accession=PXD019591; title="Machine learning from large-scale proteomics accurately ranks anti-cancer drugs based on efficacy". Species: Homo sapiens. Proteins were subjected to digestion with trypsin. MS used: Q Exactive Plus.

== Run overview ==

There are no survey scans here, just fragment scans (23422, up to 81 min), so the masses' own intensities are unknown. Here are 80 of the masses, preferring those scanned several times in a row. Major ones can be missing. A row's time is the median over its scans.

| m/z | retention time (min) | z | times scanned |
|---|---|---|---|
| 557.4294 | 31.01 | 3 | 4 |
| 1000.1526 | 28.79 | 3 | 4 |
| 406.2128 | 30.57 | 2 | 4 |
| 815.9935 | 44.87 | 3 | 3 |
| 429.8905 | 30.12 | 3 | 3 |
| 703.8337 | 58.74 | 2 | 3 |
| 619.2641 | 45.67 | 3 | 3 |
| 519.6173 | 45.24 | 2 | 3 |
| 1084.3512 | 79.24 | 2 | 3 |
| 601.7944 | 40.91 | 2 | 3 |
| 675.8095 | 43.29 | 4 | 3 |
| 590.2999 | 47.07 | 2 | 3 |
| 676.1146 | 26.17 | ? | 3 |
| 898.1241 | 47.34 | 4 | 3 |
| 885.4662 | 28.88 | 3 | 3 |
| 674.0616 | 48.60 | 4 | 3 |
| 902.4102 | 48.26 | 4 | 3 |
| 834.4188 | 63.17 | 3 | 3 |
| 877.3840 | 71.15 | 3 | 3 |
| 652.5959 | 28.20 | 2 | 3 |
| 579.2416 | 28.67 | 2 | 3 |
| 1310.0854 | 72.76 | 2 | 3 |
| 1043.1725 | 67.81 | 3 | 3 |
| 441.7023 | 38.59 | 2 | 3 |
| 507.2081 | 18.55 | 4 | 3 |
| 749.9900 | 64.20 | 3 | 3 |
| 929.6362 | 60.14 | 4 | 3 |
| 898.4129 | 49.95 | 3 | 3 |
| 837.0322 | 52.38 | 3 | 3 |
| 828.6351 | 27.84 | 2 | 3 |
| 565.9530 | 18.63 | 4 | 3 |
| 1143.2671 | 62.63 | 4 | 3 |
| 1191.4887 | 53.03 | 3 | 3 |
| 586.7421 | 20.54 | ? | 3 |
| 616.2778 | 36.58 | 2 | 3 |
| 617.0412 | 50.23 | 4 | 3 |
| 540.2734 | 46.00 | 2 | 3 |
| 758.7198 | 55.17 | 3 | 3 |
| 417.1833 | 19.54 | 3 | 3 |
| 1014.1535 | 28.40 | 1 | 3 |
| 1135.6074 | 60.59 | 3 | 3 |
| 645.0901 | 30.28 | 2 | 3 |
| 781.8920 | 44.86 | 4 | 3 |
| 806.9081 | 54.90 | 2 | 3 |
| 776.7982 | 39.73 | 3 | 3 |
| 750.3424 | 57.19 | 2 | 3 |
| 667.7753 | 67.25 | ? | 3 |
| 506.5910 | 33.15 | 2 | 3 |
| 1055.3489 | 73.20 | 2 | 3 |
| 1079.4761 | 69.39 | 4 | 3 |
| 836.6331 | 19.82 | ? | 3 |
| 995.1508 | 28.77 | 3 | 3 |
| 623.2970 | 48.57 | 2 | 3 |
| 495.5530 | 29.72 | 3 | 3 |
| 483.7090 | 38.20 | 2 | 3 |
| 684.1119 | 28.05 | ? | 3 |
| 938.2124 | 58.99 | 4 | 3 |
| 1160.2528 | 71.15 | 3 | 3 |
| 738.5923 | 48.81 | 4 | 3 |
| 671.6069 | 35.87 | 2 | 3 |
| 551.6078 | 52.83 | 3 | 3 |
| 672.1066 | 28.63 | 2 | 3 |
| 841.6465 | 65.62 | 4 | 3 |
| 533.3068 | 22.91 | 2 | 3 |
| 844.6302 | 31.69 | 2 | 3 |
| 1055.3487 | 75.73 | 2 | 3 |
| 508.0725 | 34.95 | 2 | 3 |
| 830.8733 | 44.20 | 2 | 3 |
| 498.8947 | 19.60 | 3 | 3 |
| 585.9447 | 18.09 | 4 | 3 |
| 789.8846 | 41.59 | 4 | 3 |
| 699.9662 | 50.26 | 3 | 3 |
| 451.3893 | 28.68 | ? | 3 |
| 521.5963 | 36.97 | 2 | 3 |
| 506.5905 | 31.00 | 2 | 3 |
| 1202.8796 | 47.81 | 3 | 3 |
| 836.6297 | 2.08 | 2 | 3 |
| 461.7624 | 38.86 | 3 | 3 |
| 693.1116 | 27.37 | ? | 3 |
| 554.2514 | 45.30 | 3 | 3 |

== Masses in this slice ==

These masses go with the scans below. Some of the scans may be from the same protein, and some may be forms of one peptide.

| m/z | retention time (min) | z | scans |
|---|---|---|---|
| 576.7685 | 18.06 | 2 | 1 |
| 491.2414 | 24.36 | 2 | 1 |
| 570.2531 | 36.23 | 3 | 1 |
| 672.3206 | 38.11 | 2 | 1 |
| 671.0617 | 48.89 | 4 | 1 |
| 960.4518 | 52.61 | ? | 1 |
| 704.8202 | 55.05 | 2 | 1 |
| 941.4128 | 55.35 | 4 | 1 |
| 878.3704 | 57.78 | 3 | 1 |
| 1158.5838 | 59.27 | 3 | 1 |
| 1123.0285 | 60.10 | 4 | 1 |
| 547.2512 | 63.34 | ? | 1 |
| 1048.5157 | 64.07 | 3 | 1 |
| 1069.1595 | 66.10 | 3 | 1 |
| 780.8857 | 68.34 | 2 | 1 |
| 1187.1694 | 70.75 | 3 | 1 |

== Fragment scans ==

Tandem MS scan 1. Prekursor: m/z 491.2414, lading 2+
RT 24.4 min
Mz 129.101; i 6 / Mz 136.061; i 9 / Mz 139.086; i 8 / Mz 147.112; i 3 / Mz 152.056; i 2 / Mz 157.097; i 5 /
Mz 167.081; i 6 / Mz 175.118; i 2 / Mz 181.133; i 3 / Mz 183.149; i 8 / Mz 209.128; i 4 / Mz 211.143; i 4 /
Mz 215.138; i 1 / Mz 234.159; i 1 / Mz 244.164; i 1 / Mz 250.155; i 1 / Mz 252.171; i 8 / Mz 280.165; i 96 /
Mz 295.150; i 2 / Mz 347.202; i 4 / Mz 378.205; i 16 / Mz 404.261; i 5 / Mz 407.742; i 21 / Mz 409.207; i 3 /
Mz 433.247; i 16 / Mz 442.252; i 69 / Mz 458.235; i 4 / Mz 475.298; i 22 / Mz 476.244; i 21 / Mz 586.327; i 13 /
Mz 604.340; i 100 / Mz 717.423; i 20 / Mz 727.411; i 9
Proposed sequence: S[Phospho]PLEATRK
Est. probability: 0.99
Competing matches: none found
Marked peaks:
ion	m/z
y1 +K	147.112
y3 +TR	404.261
y4 +A	475.298
y5 +E	604.340
y6 +L	717.423
y7^2+ +P	407.742
y1-18	129.101
y5-18	586.327
b2-98	167.081
b3-98	280.165
b4-98	409.207
precursor-98^2+	442.252
int. PL-28	183.149
int. PL	211.143
int. EATR	458.235

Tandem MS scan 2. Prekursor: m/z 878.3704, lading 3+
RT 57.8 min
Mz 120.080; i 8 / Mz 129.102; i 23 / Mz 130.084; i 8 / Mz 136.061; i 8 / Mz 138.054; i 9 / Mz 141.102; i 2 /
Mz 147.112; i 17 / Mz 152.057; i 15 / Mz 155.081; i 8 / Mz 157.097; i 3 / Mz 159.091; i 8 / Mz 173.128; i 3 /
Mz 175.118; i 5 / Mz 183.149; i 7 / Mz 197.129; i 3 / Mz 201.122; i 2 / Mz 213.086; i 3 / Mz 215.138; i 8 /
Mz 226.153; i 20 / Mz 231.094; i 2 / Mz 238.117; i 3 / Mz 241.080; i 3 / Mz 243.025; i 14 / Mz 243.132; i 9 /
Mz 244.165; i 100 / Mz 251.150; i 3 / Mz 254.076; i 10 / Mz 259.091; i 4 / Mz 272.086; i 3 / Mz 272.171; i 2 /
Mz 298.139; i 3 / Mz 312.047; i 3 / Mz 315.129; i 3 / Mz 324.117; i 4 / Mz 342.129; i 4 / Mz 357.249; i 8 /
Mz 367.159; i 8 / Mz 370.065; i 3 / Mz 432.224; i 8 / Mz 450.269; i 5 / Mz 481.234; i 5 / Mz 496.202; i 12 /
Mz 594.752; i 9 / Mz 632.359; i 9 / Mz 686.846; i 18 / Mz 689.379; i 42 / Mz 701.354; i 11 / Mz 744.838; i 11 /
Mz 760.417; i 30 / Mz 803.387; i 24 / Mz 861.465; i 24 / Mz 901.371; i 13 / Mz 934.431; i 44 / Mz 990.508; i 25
Proposed sequence: SFS[Phospho]KEELMSS[Phospho]DLEETAGSTSIPK
Est. probability: 0.35
Competing matches: S[Phospho]FSKEELMSS[Phospho]DLEETAGSTSIPK, 0.35; S[Phospho]FSKEELMS[Phospho]SDLEETAGSTSIPK, 0.15; SFS[Phospho]KEELMS[Phospho]SDLEETAGSTSIPK, 0.15
Marked peaks for the leading candidate:
ion	m/z
y1 +K	147.112
y2 +P	244.165
y3 +I	357.249
y6 +STS	632.359
y7 +G	689.379
y8 +A	760.417
y9 +T	861.465
y10 +E	990.508
b7	901.371
y1-18	129.102
y1-17	130.084
y2-18	226.153
b4-98	432.224
b7-98	803.387
b8-98	934.431
int. SI-28	173.128
int. SI	201.122
int. EL-28	215.138
int. EE-18	241.080
int. EL	243.132
int. EE	259.091
int. SS[Phospho]D	370.065
immonium F	120.080

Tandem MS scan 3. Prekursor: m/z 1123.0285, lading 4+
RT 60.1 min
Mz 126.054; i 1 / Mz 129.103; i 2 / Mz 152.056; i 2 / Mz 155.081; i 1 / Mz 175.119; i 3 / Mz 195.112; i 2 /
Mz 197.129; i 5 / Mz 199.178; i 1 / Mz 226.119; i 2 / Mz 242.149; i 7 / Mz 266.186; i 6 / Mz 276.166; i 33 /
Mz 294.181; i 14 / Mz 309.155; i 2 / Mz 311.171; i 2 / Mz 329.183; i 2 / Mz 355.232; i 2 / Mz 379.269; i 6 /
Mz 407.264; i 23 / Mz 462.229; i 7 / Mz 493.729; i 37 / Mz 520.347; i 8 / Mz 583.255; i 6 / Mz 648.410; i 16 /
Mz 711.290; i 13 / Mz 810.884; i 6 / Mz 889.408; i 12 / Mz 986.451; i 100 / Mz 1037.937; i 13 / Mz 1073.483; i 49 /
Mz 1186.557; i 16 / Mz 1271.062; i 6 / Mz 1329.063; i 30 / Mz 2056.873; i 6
Proposed sequence: no peptide assigned

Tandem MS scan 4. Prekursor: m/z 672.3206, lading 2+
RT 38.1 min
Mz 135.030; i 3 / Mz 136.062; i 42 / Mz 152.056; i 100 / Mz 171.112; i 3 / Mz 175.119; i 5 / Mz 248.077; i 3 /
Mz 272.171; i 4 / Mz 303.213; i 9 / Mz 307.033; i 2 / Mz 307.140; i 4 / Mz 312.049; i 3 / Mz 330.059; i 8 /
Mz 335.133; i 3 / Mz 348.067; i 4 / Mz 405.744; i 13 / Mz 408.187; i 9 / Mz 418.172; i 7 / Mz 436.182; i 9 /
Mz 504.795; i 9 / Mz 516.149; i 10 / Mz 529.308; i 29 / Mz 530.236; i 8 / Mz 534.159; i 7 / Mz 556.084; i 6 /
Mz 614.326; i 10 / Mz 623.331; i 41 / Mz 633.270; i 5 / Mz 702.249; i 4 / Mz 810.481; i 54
Proposed sequence: [Gln->pyro-Glu]-QGS[Phospho]PTPALPEKR
Est. probability: 0.90
Competing matches: [Gln->pyro-Glu]-QGSPT[Phospho]PALPEKR, 0.10
Marked peaks for the leading candidate:
ion	m/z
y1 +R	175.119
y2 +K	303.213
y4 +PE	529.308
y7 +PAL	810.481
y7^2+	405.744
y9^2+ +PT	504.795
b5	534.159
b7 +PA	702.249
b4-98	335.133
b5-98	436.182
b5-18	516.149
precursor-98^2+	623.331

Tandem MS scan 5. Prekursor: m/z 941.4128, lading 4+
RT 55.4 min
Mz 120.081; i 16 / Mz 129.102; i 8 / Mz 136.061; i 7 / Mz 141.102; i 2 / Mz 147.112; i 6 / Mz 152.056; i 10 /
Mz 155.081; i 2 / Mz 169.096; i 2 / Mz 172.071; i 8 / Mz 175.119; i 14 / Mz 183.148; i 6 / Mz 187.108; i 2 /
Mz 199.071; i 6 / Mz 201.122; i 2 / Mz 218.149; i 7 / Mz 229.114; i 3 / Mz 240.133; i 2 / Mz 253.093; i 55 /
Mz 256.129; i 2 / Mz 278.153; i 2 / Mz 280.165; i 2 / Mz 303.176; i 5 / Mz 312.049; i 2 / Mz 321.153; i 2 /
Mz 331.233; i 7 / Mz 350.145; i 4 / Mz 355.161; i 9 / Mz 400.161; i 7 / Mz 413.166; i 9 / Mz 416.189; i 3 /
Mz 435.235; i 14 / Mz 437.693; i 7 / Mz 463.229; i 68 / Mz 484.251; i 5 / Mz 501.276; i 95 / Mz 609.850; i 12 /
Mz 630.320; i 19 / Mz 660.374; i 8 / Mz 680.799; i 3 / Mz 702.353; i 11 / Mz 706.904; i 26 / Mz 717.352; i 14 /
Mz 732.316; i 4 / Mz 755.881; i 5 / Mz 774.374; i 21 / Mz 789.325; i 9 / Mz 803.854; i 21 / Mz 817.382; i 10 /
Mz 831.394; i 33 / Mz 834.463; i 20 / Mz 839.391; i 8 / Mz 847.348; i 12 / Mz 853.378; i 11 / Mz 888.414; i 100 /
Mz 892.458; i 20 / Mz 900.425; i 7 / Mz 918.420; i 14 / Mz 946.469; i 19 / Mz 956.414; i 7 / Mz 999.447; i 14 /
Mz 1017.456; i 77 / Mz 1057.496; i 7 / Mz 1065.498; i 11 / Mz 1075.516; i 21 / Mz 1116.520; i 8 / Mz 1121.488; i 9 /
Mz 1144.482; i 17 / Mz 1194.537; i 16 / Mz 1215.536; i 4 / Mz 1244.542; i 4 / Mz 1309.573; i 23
Proposed sequence: NGGSFEDDLSLGAEANHLHES[Phospho]DAQIENC[Carbamidomethyl]NNILAK
Est. probability: 0.25
Competing matches: NGGS[Phospho]FEDDLSLGAEANHLHESDAQIENC[Carbamidomethyl]NNILAK, 0.20; NGGSFEDDLS[Phospho]LGAEANHLHESDAQIENC[Carbamidomethyl]NNILAK, 0.15; another sequence or form, 0.40
Marked peaks for the leading candidate:
ion	m/z
y1 +K	147.112
y2 +A	218.149
y3 +L	331.233
y8	946.469
y9 +E	1075.516
b2 +NG	172.071
y1-18	129.102
y2-17	201.122
immonium F	120.081

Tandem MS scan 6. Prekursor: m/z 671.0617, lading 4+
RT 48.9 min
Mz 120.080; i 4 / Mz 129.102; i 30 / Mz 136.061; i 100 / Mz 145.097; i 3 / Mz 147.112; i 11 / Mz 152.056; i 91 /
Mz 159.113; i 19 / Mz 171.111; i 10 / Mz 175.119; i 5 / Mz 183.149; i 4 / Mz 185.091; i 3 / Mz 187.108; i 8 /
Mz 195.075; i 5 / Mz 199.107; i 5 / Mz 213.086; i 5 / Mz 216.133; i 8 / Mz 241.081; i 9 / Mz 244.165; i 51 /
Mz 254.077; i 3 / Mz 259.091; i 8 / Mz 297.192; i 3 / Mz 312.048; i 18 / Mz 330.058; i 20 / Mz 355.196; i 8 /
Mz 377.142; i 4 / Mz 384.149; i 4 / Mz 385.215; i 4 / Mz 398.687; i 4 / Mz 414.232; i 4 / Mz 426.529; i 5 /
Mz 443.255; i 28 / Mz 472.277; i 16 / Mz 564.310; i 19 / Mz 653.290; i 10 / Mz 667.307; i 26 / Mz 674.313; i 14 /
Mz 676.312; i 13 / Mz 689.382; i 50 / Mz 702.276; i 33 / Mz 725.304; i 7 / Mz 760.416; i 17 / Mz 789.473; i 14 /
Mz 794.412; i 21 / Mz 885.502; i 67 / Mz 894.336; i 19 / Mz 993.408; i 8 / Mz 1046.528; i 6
Proposed sequence: KSFSKEELMS[Phospho]SDLEETAGSTSIPK
Est. probability: 0.45
Competing matches: KSFS[Phospho]KEELMSSDLEETAGSTSIPK, 0.25; KSFSKEELMSS[Phospho]DLEETAGSTSIPK, 0.15; another sequence or form, 0.15
Marked peaks for the leading candidate:
ion	m/z
y1 +K	147.112
y2 +P	244.165
y7	689.382
y8 +A	760.416
b2 +KS	216.133
b12^2+	725.304
y1-18	129.102
b2-17	199.107
b12-98^2+	676.312
immonium F	120.080

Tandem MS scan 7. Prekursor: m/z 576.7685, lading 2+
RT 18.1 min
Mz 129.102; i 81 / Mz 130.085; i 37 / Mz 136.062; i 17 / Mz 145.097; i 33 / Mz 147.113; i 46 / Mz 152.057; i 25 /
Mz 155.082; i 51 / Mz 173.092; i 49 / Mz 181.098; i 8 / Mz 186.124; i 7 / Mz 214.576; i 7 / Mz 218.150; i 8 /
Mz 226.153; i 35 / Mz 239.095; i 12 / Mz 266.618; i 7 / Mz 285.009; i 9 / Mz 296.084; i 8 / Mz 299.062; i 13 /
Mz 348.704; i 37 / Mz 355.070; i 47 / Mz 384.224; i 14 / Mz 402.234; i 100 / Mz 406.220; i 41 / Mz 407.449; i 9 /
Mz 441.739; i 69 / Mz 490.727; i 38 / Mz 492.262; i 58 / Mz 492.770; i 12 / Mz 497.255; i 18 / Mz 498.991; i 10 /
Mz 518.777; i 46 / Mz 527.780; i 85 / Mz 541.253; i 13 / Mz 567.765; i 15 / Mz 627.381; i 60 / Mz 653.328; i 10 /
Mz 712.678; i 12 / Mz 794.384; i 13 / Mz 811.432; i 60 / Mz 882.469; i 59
Proposed sequence: ATADS[Phospho]PKPSAK
Est. probability: 0.99
Competing matches: none found
Marked peaks:
ion	m/z
y1 +K	147.113
y2 +A	218.150
y4 +PS	402.234
y6 +PK	627.381
y7 +S[Phospho]	794.384
y9^2+ +AD	490.727
y10^2+ +T	541.253
b2 +AT	173.092
y1-18	129.102
y1-17	130.085
y4-18	384.224
y7-98^2+	348.704
y8-98	811.432
y8-98^2+	406.220
y9-98	882.469
y9-98^2+	441.739
y10-98^2+	492.262
b2-18	155.082
b7-98	653.328
a2	145.097
precursor-98^2+	527.780
precursor-18^2+	567.765
int. PK	226.153

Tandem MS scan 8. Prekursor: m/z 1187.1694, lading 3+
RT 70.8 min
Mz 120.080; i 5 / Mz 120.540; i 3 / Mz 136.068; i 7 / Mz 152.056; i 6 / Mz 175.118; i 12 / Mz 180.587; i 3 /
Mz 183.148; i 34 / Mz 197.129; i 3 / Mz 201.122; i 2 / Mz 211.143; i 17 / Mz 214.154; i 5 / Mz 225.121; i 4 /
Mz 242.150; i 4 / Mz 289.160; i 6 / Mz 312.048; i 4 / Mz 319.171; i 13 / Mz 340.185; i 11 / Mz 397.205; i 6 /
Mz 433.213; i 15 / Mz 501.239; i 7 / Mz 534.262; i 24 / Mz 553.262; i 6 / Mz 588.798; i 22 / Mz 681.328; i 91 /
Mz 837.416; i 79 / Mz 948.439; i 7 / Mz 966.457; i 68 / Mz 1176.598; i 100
Proposed sequence: QLS[Phospho]SATFSSAFSDNGLDSDDEEPIEGVFTNGSR
Est. probability: 0.20
Competing matches: QLSS[Phospho]ATFSSAFSDNGLDSDDEEPIEGVFTNGSR, 0.15; QLSSATFS[Phospho]SAFSDNGLDSDDEEPIEGVFTNGSR, 0.10; QLSSATFSS[Phospho]AFSDNGLDSDDEEPIEGVFTNGSR, 0.10; another sequence or form, 0.45
Marked peaks for the leading candidate:
ion	m/z
y1 +R	175.118
y3 +GS	319.171
y4 +N	433.213
y5 +T	534.262
y6 +F	681.328
y8 +GV	837.416
y9 +E	966.457
y11 +PI	1176.598
y11^2+	588.798
b2 +QL	242.150
y9-18	948.439
b2-17	225.121
a2	214.154
int. PI-28	183.148
int. PI	211.143
int. EPI	340.185
int. PIEG	397.205
immonium F	120.080

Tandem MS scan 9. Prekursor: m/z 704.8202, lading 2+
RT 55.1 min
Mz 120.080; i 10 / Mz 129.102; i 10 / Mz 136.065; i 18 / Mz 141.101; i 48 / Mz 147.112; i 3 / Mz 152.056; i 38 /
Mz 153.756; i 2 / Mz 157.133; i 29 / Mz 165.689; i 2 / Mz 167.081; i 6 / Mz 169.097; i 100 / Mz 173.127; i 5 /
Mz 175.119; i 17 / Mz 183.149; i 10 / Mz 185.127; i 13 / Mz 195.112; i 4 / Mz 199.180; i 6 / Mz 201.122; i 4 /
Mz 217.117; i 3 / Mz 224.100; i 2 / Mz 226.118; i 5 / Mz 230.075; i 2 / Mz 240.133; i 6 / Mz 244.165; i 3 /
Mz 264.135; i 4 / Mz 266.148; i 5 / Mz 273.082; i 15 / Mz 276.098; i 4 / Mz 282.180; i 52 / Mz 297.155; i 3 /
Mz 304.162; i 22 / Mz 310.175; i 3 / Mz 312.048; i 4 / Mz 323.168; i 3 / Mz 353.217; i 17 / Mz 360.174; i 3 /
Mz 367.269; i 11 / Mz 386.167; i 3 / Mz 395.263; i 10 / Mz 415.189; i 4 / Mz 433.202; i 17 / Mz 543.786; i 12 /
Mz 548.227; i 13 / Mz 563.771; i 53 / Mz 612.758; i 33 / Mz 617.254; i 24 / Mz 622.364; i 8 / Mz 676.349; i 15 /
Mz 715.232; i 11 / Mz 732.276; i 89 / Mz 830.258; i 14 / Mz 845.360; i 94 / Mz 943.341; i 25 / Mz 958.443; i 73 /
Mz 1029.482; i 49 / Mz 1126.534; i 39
Proposed sequence: ALPALLDS[Phospho]DEER
Est. probability: 0.99
Competing matches: none found
Marked peaks:
ion	m/z
y1 +R	175.119
y2 +E	304.162
y3 +E	433.202
y4 +D	548.227
y5 +S[Phospho]	715.232
y6 +D	830.258
y7 +L	943.341
y10^2+ +PAL	612.758
b2 +AL	185.127
b3 +P	282.180
b4 +A	353.217
y3-18	415.189
y5-98	617.254
y6-98	732.276
y7-98	845.360
y9-98	1029.482
y10-98	1126.534
y10-98^2+	563.771
b9-18	958.443
a2	157.133
int. PA-28	141.101
int. PA	169.097
int. LPAL	395.263

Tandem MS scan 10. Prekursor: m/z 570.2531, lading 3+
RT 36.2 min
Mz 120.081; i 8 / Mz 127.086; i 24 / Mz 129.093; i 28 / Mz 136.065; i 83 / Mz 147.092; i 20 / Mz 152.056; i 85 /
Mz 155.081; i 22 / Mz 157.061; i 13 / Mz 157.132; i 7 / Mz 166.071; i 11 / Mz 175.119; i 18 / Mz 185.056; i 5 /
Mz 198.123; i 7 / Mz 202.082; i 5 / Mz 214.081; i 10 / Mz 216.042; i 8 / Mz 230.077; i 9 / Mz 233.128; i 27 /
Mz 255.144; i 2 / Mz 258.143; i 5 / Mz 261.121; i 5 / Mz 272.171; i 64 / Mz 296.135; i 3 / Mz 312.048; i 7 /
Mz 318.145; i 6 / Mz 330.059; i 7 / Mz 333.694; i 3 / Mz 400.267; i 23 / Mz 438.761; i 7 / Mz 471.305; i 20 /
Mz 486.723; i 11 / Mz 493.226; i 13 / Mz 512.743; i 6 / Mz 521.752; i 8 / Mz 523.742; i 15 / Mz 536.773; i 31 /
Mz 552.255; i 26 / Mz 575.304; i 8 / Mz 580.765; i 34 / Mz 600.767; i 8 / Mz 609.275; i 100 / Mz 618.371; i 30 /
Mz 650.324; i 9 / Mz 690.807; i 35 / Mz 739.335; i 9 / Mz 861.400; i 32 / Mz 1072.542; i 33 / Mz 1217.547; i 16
Proposed sequence: SSGPYGGGGQY[Phospho]FAKPR
Est. probability: 0.99
Competing matches: none found
Marked peaks:
ion	m/z
y1 +R	175.119
y2 +P	272.171
y3 +K	400.267
y4 +A	471.305
y5 +F	618.371
y6 +Y[Phospho]	861.400
y8^2+ +GQ	523.742
y9^2+ +G	552.255
y10^2+ +G	580.765
y11 +G	1217.547
y11^2+	609.275
y12^2+ +Y	690.807
y13^2+ +P	739.335
y13^3+	493.226
y2-17	255.144
y7-17^2+	486.723
y11-17^2+	600.767
b2-18	157.061
b3-18	214.081
int. GP-28	127.086
int. GP	155.081
int. PY-28	233.128
int. PY	261.121
int. GPY	318.145
immonium F	120.081
immonium Y(ph)	216.042

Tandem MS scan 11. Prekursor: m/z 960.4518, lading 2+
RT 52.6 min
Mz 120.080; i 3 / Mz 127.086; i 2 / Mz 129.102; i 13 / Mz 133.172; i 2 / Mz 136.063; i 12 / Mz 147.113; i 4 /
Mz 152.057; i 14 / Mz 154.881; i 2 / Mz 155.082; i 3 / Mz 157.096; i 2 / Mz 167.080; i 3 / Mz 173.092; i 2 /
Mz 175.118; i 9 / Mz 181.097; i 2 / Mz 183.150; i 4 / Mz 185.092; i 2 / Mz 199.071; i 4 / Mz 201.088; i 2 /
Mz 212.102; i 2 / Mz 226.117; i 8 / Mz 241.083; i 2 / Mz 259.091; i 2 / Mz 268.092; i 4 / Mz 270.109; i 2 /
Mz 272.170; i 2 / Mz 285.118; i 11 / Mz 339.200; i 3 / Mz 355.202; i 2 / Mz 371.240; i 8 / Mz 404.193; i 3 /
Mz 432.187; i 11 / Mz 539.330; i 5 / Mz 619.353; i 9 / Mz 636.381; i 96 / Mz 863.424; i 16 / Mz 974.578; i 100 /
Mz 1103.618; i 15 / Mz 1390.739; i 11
Proposed sequence: SQS[Phospho]FSEAEPQLPPAPVR
Est. probability: 0.75
Competing matches: S[Phospho]QSFSEAEPQLPPAPVR, 0.20
Marked peaks for the leading candidate:
ion	m/z
y1 +R	175.118
y3 +PV	371.240
y5 +PA	539.330
y6 +P	636.381
y9 +PQL	974.578
y10 +E	1103.618
y13 +SEA	1390.739
y6-17	619.353
b2-17	199.071
b3-98	285.118
b4-98	432.187
int. EA-28	173.092
int. EA	201.088
int. PQ	226.117
int. PQL	339.200
immonium F	120.080

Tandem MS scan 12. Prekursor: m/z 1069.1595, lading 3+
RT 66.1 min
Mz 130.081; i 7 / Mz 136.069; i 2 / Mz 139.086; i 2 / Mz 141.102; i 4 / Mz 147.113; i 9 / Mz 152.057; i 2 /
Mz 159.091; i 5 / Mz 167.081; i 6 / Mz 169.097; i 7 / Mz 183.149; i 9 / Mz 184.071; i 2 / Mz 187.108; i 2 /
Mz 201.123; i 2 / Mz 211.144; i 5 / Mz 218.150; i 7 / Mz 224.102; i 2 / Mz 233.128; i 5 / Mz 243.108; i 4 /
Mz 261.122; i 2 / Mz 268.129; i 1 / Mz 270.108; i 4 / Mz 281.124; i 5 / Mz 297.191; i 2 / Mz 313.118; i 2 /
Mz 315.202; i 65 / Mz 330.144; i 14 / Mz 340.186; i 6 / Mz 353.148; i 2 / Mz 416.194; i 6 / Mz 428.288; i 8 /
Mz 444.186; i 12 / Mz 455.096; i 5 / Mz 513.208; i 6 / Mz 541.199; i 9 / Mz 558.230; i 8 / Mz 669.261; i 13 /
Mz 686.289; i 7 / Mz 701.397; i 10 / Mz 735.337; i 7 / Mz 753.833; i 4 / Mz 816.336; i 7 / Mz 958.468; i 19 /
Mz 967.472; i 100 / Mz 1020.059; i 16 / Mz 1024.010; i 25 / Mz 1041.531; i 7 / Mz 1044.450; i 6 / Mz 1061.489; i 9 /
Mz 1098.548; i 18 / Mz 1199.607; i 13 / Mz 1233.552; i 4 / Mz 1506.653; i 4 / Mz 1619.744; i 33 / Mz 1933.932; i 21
Proposed sequence: GGS[Phospho]PYNQFDIIPGDTLGGHTGPAGDSWLPAK
Est. probability: 0.99
Competing matches: none found
Marked peaks:
ion	m/z
y1 +K	147.113
y2 +A	218.150
y3 +P	315.202
y4 +L	428.288
y6 +SW	701.397
y10	1041.531
y11 +G	1098.548
y12 +T	1199.607
y20	1933.932
y20^2+	967.472
y21^2+ +I	1024.010
y2-17	201.123
y3-18	297.191
y20-18^2+	958.468
b3-98	184.071
b4-98	281.124
b5-98	444.186
b6-98	558.230
b7-98	686.289
int. PA-28	141.102
int. PA	169.097
int. IP-28	183.149
int. IP	211.144
int. PY-28	233.128
int. NQ	243.108
int. PY	261.122
int. PGD	270.108
immonium W	159.091

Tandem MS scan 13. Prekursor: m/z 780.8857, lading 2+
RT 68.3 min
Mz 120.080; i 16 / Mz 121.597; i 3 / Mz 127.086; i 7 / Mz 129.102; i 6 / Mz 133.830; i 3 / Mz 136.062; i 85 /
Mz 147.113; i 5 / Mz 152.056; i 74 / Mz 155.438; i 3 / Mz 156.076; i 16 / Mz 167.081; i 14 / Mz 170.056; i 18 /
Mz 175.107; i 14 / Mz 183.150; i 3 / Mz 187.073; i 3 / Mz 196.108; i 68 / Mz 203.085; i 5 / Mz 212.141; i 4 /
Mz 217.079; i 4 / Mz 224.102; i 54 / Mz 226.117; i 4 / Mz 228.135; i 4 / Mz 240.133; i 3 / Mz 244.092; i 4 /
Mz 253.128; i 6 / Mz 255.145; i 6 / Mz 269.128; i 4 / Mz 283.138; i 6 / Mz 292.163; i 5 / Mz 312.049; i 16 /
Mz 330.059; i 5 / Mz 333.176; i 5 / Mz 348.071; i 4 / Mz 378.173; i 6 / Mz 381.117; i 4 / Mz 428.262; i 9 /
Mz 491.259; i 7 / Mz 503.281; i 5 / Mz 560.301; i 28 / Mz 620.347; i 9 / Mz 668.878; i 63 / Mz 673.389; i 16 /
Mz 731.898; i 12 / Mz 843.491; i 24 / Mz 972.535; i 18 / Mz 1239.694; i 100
Proposed sequence: GS[Phospho]PPGLEGLLGGIGEK
Est. probability: 0.99
Competing matches: none found
Marked peaks:
ion	m/z
y1 +K	147.113
y3 +GE	333.176
y5 +GI	503.281
y6 +G	560.301
y7 +L	673.389
y9 +GL	843.491
y10 +E	972.535
y13 +PGL	1239.694
y13^2+	620.347
y14^2+ +P	668.878
y1-18	129.102
b3-98	224.102
b5-98	378.173
b6-98	491.259
precursor-98^2+	731.898
int. EG	187.073
int. LGG	228.135

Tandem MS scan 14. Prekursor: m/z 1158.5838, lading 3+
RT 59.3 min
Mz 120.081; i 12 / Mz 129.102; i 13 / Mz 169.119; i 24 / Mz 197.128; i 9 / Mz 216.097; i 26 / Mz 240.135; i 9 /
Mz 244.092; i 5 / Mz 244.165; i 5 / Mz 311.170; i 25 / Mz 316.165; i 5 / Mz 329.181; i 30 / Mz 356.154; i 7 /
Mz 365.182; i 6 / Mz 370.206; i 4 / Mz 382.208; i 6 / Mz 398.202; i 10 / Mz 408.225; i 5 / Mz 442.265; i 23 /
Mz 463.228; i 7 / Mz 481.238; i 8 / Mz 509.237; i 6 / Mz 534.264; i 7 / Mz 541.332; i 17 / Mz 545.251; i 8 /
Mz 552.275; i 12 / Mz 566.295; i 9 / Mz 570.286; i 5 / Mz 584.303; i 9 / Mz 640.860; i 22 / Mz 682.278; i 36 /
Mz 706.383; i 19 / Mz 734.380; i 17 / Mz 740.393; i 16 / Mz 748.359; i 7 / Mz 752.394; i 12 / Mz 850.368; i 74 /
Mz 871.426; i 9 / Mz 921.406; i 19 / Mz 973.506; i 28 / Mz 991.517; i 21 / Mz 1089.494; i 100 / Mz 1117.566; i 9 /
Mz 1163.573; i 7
Proposed sequence: SQLLVKPISADQMFVSAPVNSTAPAAPAPSSS[Phospho]PK
Est. probability: 0.60
Competing matches: SQLLVKPISADQMFVSAPVNSTAPAAPAPSS[Phospho]SPK, 0.20; SQLLVKPISADQMFVSAPVNSTAPAAPAPS[Phospho]SSPK, 0.10
Marked peaks for the leading candidate:
ion	m/z
y2 +PK	244.165
y6	682.278
y8 +PA	850.368
y9 +A	921.406
y11 +PA	1089.494
y11^2+	545.251
b2 +SQ	216.097
b3 +L	329.181
b4 +L	442.265
b5 +V	541.332
b12^2+	640.860
b13^2+ +M	706.383
y1-18	129.102
y6-98	584.303
y8-98	752.394
y11-98	991.517
b3-18	311.170
int. PV	197.128
int. APA	240.135
int. DQ	244.092
int. APVN	382.208
int. PVNS	398.202
int. PAAPA	408.225
int. PVNSTA	570.286
immonium F	120.081

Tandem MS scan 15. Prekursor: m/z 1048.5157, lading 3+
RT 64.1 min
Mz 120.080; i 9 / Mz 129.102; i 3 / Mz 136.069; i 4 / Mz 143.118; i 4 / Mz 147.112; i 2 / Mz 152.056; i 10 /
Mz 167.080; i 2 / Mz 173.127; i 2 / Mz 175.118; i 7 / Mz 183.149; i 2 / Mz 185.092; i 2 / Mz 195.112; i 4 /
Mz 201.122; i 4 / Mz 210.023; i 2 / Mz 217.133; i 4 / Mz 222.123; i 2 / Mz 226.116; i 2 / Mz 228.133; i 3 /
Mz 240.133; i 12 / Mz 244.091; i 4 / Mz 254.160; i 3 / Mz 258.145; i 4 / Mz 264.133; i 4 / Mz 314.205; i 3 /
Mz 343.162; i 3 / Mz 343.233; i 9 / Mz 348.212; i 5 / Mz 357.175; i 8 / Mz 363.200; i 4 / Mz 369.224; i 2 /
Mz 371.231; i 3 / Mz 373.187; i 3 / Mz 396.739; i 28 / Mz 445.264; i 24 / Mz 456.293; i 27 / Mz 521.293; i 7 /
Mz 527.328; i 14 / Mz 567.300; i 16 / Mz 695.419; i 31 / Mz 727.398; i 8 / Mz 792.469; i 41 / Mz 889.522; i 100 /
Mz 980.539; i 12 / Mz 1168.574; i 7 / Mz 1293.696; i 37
Proposed sequence: LSGINEIPRPFS[Phospho]PPVTSNTS[Phospho]PPPAAPLAR
Est. probability: 0.50
Competing matches: LSGINEIPRPFS[Phospho]PPVTS[Phospho]NTSPPPAAPLAR, 0.15; LSGINEIPRPFS[Phospho]PPVT[Phospho]SNTSPPPAAPLAR, 0.10; LSGINEIPRPFS[Phospho]PPVTSNT[Phospho]SPPPAAPLAR, 0.05; another sequence or form, 0.20
Marked peaks for the leading candidate:
ion	m/z
y1 +R	175.118
y4 +PLA	456.293
y5 +A	527.328
y7 +PA	695.419
y7^2+	348.212
y8 +P	792.469
y8^2+	396.739
y9 +P	889.522
y9^2+	445.264
b2 +LS	201.122
b3 +G	258.145
b4 +I	371.231
b7 +NEI	727.398
b9 +PR	980.539
b3-18	240.133
b12-98	1293.696
a2	173.127
a4	343.233
int. PP	195.112
int. IN	228.133
int. NE	244.091
int. PR	254.160
int. INE	357.175
int. PPPA	363.200
immonium F	120.080

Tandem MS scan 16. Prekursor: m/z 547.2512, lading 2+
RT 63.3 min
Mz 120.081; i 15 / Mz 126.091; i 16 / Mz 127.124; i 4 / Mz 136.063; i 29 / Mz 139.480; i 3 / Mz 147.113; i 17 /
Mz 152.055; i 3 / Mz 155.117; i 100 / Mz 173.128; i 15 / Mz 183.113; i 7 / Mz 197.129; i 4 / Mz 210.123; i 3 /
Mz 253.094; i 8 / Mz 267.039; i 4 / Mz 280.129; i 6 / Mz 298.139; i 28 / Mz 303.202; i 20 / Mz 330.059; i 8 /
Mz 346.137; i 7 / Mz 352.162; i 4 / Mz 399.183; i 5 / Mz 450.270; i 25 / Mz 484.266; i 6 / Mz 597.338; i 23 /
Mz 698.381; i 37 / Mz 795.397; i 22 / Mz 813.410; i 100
Proposed sequence: S[Phospho]IDTFFGVK
Est. probability: 0.99
Competing matches: none found
Marked peaks:
ion	m/z
y1 +K	147.113
y3 +GV	303.202
y4 +F	450.270
y5 +F	597.338
y6 +T	698.381
y7 +D	813.410
y7-18	795.397
b2-98	183.113
b3-98	298.139
b4-98	399.183
a2	253.094
int. FFG	352.162
immonium F	120.081

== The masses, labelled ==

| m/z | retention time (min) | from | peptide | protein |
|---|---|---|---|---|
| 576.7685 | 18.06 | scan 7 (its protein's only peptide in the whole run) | ATADS[Phospho]PKPSAK | MLLT1 (rests on one peptide) |
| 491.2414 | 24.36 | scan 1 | S[Phospho]PLEATRK | ZNF592 |
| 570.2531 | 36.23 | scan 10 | SSGPYGGGGQY[Phospho]FAKPR | HNRNPA1 |
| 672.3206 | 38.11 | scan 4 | [Gln->pyro-Glu]-QGS[Phospho]PTPALPEKR (site uncertain) | TNS1 |
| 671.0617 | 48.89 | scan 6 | KSFSKEELMS[Phospho]SDLEETAGSTSIPK (site uncertain) | NOP56 |
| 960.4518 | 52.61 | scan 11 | SQS[Phospho]FSEAEPQLPPAPVR (site uncertain) | TNS1 |
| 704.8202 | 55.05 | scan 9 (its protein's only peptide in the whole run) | ALPALLDS[Phospho]DEER | TMEM87A (rests on one peptide) |
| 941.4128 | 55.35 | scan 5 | NGGSFEDDLSLGAEANHLHES[Phospho]DAQIENC[Carbamidomethyl]NNILAK (only a guess) | ITPRID2, if the peptide is right |
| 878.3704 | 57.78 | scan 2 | SFS[Phospho]KEELMSS[Phospho]DLEETAGSTSIPK (site uncertain) | NOP56 |
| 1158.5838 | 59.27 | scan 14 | SQLLVKPISADQMFVSAPVNSTAPAAPAPSSS[Phospho]PK (site uncertain) | ZNF592 |
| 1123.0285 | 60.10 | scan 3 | no label | - |
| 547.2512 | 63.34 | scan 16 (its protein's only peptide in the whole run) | S[Phospho]IDTFFGVK | RNASEH2B (rests on one peptide) |
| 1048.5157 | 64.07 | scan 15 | LSGINEIPRPFS[Phospho]PPVTSNTS[Phospho]PPPAAPLAR (only a guess) | FCHO2, if the peptide is right |
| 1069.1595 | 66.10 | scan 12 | GGS[Phospho]PYNQFDIIPGDTLGGHTGPAGDSWLPAK | TNRC6B |
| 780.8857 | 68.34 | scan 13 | GS[Phospho]PPGLEGLLGGIGEK | CHTF18 |
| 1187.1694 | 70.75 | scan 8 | QLS[Phospho]SATFSSAFSDNGLDSDDEEPIEGVFTNGSR (only a guess) | PHLPP1, if the peptide is right |

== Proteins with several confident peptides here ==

- Scans 1 and 14: 2 peptides of Zinc finger protein 592 (ZNF592, Q92610). These scans cover residues 334-341 and 649-682 of its 1267 residues.
- Scans 2 and 6: 2 peptides of Nucleolar protein 56 (NOP56, O00567). These scans cover residues 510-533 of its 594 residues.
- Scans 4 and 11: 2 peptides of Tensin-1 (TNS1, Q9HBL0). These scans cover residues 744-760 and 1483-1494 of its 1839 residues.